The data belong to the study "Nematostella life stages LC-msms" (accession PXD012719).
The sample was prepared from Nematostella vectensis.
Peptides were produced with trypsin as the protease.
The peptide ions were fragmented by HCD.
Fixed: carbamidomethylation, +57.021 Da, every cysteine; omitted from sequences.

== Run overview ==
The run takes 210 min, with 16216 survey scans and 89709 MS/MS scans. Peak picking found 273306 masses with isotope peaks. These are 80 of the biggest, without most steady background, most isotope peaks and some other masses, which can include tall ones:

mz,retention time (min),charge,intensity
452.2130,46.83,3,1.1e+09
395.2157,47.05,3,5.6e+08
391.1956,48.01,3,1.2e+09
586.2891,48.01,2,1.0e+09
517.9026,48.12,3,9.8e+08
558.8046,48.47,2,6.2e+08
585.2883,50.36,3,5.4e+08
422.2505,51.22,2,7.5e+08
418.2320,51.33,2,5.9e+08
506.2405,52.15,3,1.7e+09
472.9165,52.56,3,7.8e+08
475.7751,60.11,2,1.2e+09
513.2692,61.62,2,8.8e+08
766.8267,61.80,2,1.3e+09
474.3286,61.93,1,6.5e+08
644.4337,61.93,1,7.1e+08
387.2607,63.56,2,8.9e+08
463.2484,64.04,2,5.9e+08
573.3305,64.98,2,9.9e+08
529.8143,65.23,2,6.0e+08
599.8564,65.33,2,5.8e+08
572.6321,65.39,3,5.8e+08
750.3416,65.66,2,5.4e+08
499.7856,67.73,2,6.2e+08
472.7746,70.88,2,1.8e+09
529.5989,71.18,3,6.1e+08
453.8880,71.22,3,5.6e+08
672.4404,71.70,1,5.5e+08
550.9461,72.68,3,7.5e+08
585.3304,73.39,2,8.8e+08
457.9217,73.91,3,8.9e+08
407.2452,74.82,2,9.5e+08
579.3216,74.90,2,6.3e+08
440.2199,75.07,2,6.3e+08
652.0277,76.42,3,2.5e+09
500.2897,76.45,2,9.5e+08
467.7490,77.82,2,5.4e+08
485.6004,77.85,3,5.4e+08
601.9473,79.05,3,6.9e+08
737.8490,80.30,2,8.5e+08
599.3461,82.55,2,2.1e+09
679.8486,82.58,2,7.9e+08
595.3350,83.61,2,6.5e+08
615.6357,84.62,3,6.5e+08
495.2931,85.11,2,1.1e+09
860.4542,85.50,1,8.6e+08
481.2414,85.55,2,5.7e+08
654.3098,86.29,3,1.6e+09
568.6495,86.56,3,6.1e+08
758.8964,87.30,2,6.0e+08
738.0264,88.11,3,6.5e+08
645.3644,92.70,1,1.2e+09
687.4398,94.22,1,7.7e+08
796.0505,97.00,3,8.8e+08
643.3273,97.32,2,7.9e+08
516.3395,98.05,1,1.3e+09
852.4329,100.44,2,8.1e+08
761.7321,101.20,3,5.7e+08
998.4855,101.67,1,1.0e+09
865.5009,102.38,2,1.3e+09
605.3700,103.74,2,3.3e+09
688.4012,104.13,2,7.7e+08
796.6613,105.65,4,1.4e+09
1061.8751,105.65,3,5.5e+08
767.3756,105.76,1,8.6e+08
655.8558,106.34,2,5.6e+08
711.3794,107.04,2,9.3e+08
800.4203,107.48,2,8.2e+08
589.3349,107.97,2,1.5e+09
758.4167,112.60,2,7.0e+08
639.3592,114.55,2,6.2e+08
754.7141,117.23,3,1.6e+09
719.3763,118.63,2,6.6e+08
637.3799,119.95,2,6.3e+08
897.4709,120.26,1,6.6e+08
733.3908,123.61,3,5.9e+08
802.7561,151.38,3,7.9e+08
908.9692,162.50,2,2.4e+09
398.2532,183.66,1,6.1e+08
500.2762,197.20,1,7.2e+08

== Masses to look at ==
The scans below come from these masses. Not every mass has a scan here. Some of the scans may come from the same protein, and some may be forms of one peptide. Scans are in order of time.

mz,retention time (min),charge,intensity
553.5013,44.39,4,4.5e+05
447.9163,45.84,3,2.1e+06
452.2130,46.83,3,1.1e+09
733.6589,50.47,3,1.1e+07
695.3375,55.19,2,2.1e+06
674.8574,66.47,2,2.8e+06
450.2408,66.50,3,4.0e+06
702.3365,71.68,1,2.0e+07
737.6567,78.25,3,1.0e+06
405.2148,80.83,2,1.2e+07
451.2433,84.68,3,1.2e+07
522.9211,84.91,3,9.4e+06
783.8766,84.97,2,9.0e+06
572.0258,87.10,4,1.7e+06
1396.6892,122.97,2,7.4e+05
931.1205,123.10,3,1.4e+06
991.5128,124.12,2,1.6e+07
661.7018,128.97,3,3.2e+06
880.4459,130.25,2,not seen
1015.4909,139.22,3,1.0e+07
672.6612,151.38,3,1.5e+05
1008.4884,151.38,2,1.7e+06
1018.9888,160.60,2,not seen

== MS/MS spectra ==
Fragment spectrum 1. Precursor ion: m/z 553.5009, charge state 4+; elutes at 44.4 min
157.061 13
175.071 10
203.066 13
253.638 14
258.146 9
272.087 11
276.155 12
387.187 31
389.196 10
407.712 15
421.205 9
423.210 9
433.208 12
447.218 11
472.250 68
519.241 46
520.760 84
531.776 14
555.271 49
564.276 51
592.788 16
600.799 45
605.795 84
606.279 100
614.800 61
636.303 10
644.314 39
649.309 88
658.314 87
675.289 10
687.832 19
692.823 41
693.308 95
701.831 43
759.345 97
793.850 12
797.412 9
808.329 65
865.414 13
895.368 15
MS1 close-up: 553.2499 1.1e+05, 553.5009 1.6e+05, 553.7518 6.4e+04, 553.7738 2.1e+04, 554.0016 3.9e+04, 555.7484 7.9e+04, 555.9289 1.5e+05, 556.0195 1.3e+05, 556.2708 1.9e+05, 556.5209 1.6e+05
Identified fragments: 276.155 [y2] | 519.241 [y4] | 606.279 [y5] | 693.308 [y6] | 808.329 [y7] | 895.368 [y8] | 472.250 [b4] | 658.314 [b6] | 407.712 [b7++] | 520.760 [b9++] | 564.276 [b10++] | 614.800 [b11++] | 701.831 [b13++] | 759.345 [b14++] | 258.146 [y2-H2O] | 387.187 [y3-NH3] | 675.289 [y6-H2O] | 555.271 [b10-H2O++] | 605.795 [b11-H2O++] | 649.309 [b12-H2O++] | 692.823 [b13-H2O++] | 793.850 [b15-H2O++] | 157.061 [internal SS-H2O] | 175.071 [internal SS] | 203.066 [internal SD]
Rank 1: RVTDGERPESTSSDSSDQEK selected as M+1
Est. probability: 99%
Not ruled out: none found

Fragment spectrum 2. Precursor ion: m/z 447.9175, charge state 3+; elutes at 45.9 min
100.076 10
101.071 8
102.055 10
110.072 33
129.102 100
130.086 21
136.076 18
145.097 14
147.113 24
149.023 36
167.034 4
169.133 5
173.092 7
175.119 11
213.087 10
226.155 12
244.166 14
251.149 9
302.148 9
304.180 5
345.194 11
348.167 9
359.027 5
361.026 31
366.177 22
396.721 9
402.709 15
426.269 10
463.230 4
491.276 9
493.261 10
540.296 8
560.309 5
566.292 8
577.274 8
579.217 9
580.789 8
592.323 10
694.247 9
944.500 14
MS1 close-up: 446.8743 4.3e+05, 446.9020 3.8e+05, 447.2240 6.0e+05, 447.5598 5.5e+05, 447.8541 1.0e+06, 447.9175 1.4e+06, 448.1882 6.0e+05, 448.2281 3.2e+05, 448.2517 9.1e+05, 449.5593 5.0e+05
Identified fragments: 147.113 [y1] | 493.261 [y5] | 592.323 [y6] | 345.194 [y7++] | 944.500 [y10] | 173.092 [b2] | 129.102 [y1-H2O] | 130.086 [y1-NH3] | 145.097 [a2]
Rank 1: ATPKPSAPVASTSK
Est. probability: 90%
Not ruled out: none found

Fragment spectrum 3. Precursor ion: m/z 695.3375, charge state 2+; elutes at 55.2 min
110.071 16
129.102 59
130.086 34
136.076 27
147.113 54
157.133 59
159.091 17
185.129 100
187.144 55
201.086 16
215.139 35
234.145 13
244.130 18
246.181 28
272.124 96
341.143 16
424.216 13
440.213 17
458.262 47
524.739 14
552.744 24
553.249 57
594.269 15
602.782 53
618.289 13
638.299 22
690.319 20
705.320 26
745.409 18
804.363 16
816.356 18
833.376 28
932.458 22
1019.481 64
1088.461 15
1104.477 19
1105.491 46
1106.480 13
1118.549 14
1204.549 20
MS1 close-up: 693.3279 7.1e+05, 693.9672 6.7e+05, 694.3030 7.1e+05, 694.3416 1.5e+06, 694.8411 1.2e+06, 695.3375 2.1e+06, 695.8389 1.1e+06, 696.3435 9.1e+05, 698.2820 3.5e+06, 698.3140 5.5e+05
Identified fragments: 147.113 [y1] | 246.181 [y2] | 458.262 [y4] | 618.289 [y5] | 705.320 [y6] | 833.376 [y7] | 932.458 [y8] | 1019.481 [y9] | 1118.549 [y10] | 272.124 [b3] | 129.102 [y1-H2O] | 130.086 [y1-NH3] | 816.356 [y7-NH3] | 440.213 [b5-H2O] | 244.130 [a3]
Rank 1: GDVVSVQSCPDVK
Est. probability: 99%
Not ruled out: none found

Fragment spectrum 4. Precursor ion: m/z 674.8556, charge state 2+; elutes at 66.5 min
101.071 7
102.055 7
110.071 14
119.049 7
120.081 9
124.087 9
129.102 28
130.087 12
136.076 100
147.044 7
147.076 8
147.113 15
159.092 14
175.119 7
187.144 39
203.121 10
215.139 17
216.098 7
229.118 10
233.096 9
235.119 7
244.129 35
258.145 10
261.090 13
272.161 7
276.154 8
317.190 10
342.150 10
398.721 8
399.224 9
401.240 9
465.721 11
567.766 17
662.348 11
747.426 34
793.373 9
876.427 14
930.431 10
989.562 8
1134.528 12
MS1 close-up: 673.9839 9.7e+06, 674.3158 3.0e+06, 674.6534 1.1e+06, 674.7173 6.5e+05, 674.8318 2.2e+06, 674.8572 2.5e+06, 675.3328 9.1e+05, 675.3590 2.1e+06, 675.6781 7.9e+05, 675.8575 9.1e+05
Identified fragments: 147.076 [y1] | 244.129 [y2] | 747.426 [y6] | 261.090 [b2] | 342.150 [b3-H2O] | 102.055 [a1] | 233.096 [a2] | 101.071 [Imm-Q] | 110.071 [Imm-H]
Rank 1: EMVELPLRHPQ
Est. probability: 99%
Not ruled out: none found

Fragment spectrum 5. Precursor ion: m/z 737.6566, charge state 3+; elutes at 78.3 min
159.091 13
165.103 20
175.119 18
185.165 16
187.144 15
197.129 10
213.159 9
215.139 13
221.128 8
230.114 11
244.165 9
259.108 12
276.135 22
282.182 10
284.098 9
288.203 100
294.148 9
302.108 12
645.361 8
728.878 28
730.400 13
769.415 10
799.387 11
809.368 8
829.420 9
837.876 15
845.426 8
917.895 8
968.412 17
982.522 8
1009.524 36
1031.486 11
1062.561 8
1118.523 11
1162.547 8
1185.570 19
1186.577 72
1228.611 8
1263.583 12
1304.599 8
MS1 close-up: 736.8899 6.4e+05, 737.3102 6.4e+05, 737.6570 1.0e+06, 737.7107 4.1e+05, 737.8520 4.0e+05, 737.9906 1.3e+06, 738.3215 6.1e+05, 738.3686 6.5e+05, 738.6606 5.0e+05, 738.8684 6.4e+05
Identified fragments: 244.165 [y2] | 730.400 [y6] | 845.426 [y7] | 1031.486 [y9] | 1118.523 [y10] | 1304.599 [y11] | 809.368 [y14++] | 837.876 [y15++] | 917.895 [y16++] | 968.412 [y17++] | 276.135 [b2] | 259.108 [b2-NH3] | 159.091 [Imm-W]
Rank 1: FQTCGPTDWSGEDSGWRPK
Est. probability: 99%
Not ruled out: none found

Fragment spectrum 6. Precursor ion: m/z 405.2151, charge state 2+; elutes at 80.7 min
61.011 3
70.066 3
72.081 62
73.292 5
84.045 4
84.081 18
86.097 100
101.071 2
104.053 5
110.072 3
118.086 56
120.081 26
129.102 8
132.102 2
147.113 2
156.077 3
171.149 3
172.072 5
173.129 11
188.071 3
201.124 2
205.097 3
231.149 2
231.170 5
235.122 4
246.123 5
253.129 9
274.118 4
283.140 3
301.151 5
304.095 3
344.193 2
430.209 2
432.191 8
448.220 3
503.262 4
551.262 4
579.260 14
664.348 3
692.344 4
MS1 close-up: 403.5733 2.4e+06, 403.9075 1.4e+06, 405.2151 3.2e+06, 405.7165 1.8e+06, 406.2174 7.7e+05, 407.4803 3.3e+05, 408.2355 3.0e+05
Identified fragments: 118.086 [y1] | 231.170 [y2] | 301.151 [b3] | 432.191 [b4] | 579.260 [b5] | 692.344 [b6] | 283.140 [b3-H2O] | 551.262 [a5] | 664.348 [a6] | 304.095 [internal GDM] | 72.081 [Imm-V] | 84.081 [Imm-K-NH3] | 86.097 [Imm-L/I] | 104.053 [Imm-M] | 120.081 [Imm-F]
Rank 1: KGDMFLV
Est. probability: 90%
Not ruled out: none found

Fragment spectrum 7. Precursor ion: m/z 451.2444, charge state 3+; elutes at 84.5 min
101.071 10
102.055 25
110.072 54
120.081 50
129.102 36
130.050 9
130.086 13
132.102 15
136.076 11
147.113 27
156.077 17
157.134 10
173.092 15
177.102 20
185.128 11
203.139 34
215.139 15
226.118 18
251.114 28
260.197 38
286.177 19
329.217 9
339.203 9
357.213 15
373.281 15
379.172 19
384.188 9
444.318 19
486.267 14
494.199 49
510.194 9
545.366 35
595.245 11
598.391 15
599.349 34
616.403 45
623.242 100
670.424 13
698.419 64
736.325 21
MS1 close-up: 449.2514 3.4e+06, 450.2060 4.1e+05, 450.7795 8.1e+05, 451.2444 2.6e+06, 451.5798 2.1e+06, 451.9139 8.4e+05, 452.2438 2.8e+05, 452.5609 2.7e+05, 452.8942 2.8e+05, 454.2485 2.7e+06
Identified fragments: 147.113 [y1] | 260.197 [y2] | 373.281 [y3] | 444.318 [y4] | 545.366 [y5] | 616.403 [y6] | 251.114 [b2] | 379.172 [b3] | 494.199 [b4] | 623.242 [b5] | 736.325 [b6] | 129.102 [y1-H2O] | 130.086 [y1-NH3] | 598.391 [y6-H2O] | 595.245 [a5] | 157.134 [internal LA-CO] | 173.092 [internal AT] | 185.128 [internal LA] | 286.177 [internal LAT] | 357.213 [internal LATA] | 510.194 [internal HQDE] | 101.071 [Imm-Q] | 102.055 [Imm-E] | 110.072 [Imm-H]
Rank 1: (+42.01)-AHQDELATAILK
Est. probability: 99%
Not ruled out: none found

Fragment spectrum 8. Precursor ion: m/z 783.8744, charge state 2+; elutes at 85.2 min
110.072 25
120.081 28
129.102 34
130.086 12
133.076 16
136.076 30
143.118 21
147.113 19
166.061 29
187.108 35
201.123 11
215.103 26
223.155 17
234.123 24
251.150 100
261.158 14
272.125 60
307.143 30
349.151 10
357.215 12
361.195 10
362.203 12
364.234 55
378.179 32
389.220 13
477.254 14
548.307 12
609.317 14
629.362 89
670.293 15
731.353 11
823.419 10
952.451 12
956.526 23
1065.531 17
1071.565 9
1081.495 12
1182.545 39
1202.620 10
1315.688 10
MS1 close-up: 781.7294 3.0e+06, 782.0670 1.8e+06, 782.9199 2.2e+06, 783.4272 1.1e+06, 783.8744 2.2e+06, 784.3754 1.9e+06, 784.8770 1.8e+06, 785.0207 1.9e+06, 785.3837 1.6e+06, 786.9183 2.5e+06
Identified fragments: 147.113 [y1] | 307.143 [y2] | 378.179 [y3] | 477.254 [y4] | 823.419 [y7] | 952.451 [y8] | 1081.495 [y9] | 1182.545 [y10] | 215.103 [b2] | 272.125 [b3] | 129.102 [y1-H2O] | 130.086 [y1-NH3] | 187.108 [a2] | 389.220 [internal FAVA] | 120.081 [Imm-F]
Rank 1: DVGITEEQFAVACK
Est. probability: 99%
Not ruled out: none found

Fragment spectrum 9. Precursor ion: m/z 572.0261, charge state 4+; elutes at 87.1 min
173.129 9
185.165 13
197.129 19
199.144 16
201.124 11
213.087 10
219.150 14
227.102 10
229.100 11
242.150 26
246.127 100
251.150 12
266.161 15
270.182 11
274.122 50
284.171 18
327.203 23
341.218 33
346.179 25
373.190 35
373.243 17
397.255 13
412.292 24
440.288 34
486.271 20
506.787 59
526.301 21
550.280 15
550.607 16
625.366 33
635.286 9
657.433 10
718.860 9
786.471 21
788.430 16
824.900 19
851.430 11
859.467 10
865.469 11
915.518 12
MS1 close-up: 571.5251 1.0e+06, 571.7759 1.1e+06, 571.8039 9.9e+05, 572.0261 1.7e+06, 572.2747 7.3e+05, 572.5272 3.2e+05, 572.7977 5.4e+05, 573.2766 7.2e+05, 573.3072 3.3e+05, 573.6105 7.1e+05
Identified fragments: 284.171 [y2] | 397.255 [y3] | 526.301 [y4] | 625.366 [y5] | 788.430 [y6] | 859.467 [y7] | 718.860 [y12++] | 824.900 [y14++] | 274.122 [b2] | 373.190 [b3] | 635.286 [b5] | 266.161 [y2-H2O] | 246.127 [a2] | 213.087 [internal DP] | 251.150 [internal LH]
Rank 1: CLVFDPDGKNYDAYVELHK selected as M+2
Est. probability: 99%
Not ruled out: none found

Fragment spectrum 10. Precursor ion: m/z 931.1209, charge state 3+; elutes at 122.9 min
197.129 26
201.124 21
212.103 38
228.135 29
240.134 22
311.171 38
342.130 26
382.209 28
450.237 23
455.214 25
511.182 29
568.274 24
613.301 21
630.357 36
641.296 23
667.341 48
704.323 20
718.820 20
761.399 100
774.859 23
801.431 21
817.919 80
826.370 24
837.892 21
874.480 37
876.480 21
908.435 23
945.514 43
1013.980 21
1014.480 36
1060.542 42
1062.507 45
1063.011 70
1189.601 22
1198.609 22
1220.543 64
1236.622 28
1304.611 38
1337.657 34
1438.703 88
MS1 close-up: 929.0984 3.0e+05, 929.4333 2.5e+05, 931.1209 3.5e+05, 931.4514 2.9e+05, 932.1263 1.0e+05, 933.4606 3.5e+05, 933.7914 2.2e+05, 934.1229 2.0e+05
Identified fragments: 630.357 [y5] | 761.399 [y6] | 874.480 [y7] | 945.514 [y8] | 1060.542 [y9] | 1304.611 [y11] | 837.892 [y15++] | 1013.980 [y19++] | 1062.507 [y20++] | 667.341 [b7] | 240.134 [internal APA] | 311.171 [internal VPN] | 382.209 [internal PNVA] | 450.237 [internal PPPSA] | 1014.480 [y19++ iso1] | 1063.011 [y20++ iso1]
Rank 1: GEVPNVAPPPSAPAAMDEDAIMNEVLR selected as M+1
Est. probability: 90%
Not ruled out: none found

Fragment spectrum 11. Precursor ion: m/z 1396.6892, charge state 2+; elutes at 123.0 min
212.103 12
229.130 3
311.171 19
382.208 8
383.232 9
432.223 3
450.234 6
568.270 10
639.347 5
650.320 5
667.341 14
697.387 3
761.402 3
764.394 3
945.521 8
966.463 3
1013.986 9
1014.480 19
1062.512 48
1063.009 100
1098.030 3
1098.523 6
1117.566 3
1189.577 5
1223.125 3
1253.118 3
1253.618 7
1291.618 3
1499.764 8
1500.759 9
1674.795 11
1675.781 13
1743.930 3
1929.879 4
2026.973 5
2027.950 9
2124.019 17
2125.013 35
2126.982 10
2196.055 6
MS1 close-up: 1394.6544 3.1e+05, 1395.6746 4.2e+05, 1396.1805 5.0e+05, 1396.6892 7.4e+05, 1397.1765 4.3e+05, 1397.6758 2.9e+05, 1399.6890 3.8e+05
Identified fragments: 761.402 [y6] | 945.521 [y8] | 1189.577 [y10] | 1674.795 [y15] | 1929.879 [y18] | 2026.973 [y19] | 1013.986 [y19++] | 2124.019 [y20] | 1062.512 [y20++] | 1098.030 [y21++] | 1253.118 [y24++] | 667.341 [b7] | 764.394 [b8] | 650.320 [b7-NH3] | 639.347 [a7] | 311.171 [internal VPN] | 382.208 [internal PNVA] | 450.234 [internal PPPSA] | 1014.480 [y19++ iso1] | 1063.009 [y20++ iso1] | 1098.523 [y21++ iso1] | 1253.618 [y24++ iso1] | 2125.013 [y20 iso1]
Rank 1: GEVPNVAPPPSAPAAMDEDAIMNEVLR selected as M+2
Est. probability: 90%
Not ruled out: none found

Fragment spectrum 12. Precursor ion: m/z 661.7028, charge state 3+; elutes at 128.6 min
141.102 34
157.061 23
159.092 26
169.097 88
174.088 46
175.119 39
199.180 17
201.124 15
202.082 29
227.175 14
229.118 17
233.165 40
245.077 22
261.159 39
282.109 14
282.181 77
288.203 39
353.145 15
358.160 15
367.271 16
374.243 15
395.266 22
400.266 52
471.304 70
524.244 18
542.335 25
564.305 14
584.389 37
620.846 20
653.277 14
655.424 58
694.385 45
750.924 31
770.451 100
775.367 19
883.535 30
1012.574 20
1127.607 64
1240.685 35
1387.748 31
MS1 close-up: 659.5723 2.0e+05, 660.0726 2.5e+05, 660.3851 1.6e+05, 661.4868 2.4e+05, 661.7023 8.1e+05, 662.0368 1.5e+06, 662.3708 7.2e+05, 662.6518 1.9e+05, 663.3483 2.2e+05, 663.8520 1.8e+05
Identified fragments: 175.119 [y1] | 400.266 [y3] | 471.304 [y4] | 584.389 [y5] | 655.424 [y6] | 770.451 [y7] | 883.535 [y8] | 1012.574 [y9] | 1127.607 [y10] | 564.305 [y10++] | 1240.685 [y11] | 620.846 [y11++] | 1387.748 [y12] | 694.385 [y12++] | 750.924 [y13++] | 202.082 [b2] | 282.109 [b3-NH3] | 353.145 [b4-NH3] | 174.088 [a2] | 141.102 [internal PA-CO] | 169.097 [internal PA] | 199.180 [internal II-CO] | 201.124 [internal ID-CO] | 227.175 [internal II] | 229.118 [internal ID] | 233.165 [internal IF-CO] | 245.077 [internal DE] | 261.159 [internal IF] | 282.181 [internal PAI] | 358.160 [internal IDE] | 374.243 [internal IIF] | 395.266 [internal PAII] | 542.335 [internal PAIIF]
Rank 1: NSPAIIFIDEIDAIAPKR
Est. probability: 99%
Not ruled out: none found

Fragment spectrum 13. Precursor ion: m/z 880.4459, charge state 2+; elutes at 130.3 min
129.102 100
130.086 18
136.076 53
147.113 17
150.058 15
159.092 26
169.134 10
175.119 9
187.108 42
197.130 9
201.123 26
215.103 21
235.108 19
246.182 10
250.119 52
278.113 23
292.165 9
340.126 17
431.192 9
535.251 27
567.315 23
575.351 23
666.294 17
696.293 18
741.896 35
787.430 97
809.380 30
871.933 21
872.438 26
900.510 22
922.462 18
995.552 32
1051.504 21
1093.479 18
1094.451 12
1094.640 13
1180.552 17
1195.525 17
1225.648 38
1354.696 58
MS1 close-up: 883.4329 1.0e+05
Identified fragments: 147.113 [y1] | 246.182 [y2] | 567.315 [y5] | 995.552 [y9] | 1225.648 [y11] | 1354.696 [y12] | 741.896 [y13++] | 278.113 [b2] | 535.251 [b4] | 666.294 [b5] | 129.102 [y1-H2O] | 130.086 [y1-NH3] | 250.119 [a2] | 871.933 [parent-NH3++] | 136.076 [Imm-Y] | 872.438 [parent-NH3++ iso1]
Rank 1: NYKEMVDSLLSSFVK
Est. probability: 90%
Not ruled out: none found

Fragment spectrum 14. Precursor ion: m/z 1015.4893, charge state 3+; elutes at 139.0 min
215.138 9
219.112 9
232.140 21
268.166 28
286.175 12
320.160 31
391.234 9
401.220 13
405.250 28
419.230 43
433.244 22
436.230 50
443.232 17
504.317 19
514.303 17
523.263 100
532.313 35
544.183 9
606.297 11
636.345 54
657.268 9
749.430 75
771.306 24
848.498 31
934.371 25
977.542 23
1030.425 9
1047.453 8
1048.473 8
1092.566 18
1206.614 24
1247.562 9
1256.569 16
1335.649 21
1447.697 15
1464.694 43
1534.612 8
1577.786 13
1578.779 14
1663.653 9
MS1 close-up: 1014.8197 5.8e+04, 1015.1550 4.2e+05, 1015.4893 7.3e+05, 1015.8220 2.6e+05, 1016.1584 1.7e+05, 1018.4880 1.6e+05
Identified fragments: no assignments
Rank 1: unassigned
Some peaks fit a peptide that may have been co-isolated: ITAFVPNDGCLNYIEENDEVLISGFGR (3+), giving 215.138 [b2] | 232.140 [y2] | 286.175 [b3] | 433.244 [b4] | 436.230 [y4] | 523.263 [y5] | 532.313 [b5] | 636.345 [y6] | 749.430 [y7] | 848.498 [y8] | 977.542 [y9] | 1092.566 [y10] | 1206.614 [y11] | 1335.649 [y12] | 1464.694 [y13] | 1577.786 [y14]

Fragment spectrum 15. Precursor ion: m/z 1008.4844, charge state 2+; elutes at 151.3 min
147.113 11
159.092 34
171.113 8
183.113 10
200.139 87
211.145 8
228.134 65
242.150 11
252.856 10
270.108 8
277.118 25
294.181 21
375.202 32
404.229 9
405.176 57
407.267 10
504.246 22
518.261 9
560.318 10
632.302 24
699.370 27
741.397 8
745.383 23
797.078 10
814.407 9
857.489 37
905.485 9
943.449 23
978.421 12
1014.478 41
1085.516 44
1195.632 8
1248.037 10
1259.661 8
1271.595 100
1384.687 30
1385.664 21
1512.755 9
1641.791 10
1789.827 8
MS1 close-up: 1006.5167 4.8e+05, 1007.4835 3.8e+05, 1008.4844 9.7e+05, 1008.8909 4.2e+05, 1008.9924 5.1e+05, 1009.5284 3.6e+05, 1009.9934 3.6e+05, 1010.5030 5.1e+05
Identified fragments: 147.113 [y1] | 294.181 [y2] | 407.267 [y3] | 699.370 [y5] | 814.407 [y6] | 943.449 [y7] | 1014.478 [y8] | 1085.516 [y9] | 1271.595 [y10] | 1384.687 [y11] | 1512.755 [y12] | 1641.791 [y13] | 228.134 [b2] | 375.202 [b3] | 504.246 [b4] | 632.302 [b5] | 745.383 [b6] | 200.139 [a2] | 242.150 [internal QI] | 277.118 [internal FE] | 405.176 [internal FEQ] | 518.261 [internal IFEQ] | 159.092 [Imm-W]
Rank 1: NIFEQIWAAEDYEIFK
Est. probability: 90%
Not ruled out: none found

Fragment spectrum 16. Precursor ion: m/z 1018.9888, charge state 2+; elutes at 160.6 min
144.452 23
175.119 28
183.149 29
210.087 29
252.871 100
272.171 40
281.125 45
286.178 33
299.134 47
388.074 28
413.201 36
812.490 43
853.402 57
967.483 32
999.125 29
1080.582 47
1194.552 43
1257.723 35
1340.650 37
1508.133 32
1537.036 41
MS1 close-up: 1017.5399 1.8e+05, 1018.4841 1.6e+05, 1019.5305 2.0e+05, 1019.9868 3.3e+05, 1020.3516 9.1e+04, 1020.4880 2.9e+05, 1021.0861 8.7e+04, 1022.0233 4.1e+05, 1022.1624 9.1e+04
Identified fragments: no assignments
Rank 1: unknown

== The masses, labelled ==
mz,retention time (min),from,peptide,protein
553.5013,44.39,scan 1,RVTDGERPESTSSDSSDQEK selected as M+1,Cilia- and flagella-associated protein 36 (A7SHQ3)
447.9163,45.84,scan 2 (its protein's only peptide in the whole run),ATPKPSAPVASTSK,WW domain-containing protein (A7RU79) (rests on one peptide)
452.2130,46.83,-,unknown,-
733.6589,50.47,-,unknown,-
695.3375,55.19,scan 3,GDVVSVQSCPDVK,vesicle-fusing ATPase (A7SJ61)
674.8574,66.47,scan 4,EMVELPLRHPQ,vesicle-fusing ATPase (A7SJ61)
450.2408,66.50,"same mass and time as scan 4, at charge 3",EMVELPLRHPQ,vesicle-fusing ATPase (A7SJ61)
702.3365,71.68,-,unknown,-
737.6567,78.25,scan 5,FQTCGPTDWSGEDSGWRPK,Phospholipase DDHD2 (A7SGQ9)
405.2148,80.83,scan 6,KGDMFLV,vesicle-fusing ATPase (A7SJ61)
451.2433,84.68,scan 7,(+42.01)-AHQDELATAILK,vesicle-fusing ATPase (A7SJ61)
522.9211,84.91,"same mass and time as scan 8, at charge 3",DVGITEEQFAVACK,Cilia- and flagella-associated protein 36 (A7SHQ3)
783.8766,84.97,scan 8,DVGITEEQFAVACK,Cilia- and flagella-associated protein 36 (A7SHQ3)
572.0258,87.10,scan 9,CLVFDPDGKNYDAYVELHK selected as M+2,Cilia- and flagella-associated protein 36 (A7SHQ3)
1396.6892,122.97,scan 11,GEVPNVAPPPSAPAAMDEDAIMNEVLR selected as M+2,Cilia- and flagella-associated protein 36 (A7SHQ3)
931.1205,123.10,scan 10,GEVPNVAPPPSAPAAMDEDAIMNEVLR selected as M+1,Cilia- and flagella-associated protein 36 (A7SHQ3)
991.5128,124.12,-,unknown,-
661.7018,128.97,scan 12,NSPAIIFIDEIDAIAPKR,vesicle-fusing ATPase (A7SJ61)
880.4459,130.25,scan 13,NYKEMVDSLLSSFVK,Cilia- and flagella-associated protein 36 (A7SHQ3)
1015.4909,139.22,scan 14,unknown,-
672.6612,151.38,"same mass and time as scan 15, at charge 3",NIFEQIWAAEDYEIFK,Cilia- and flagella-associated protein 36 (A7SHQ3)
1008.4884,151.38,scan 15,NIFEQIWAAEDYEIFK,Cilia- and flagella-associated protein 36 (A7SHQ3)
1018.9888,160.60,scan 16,unknown,-

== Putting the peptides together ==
- Scans 1, 8, 9, 10, 11, 13 and 15: 6 peptides of Cilia- and flagella-associated protein 36 (NEMVEDRAFT_v1g212454, A7SHQ3). These scans cover residues 33-80, 94-109, 136-162 and 372-391 of its 410 residues.
- Scans 3, 4, 6, 7 and 12: 5 peptides of vesicle-fusing ATPase (NEMVEDRAFT_v1g190325, A7SJ61). These scans cover residues 2-13, 92-104, 143-149, 213-223 and 291-308 of its 807 residues.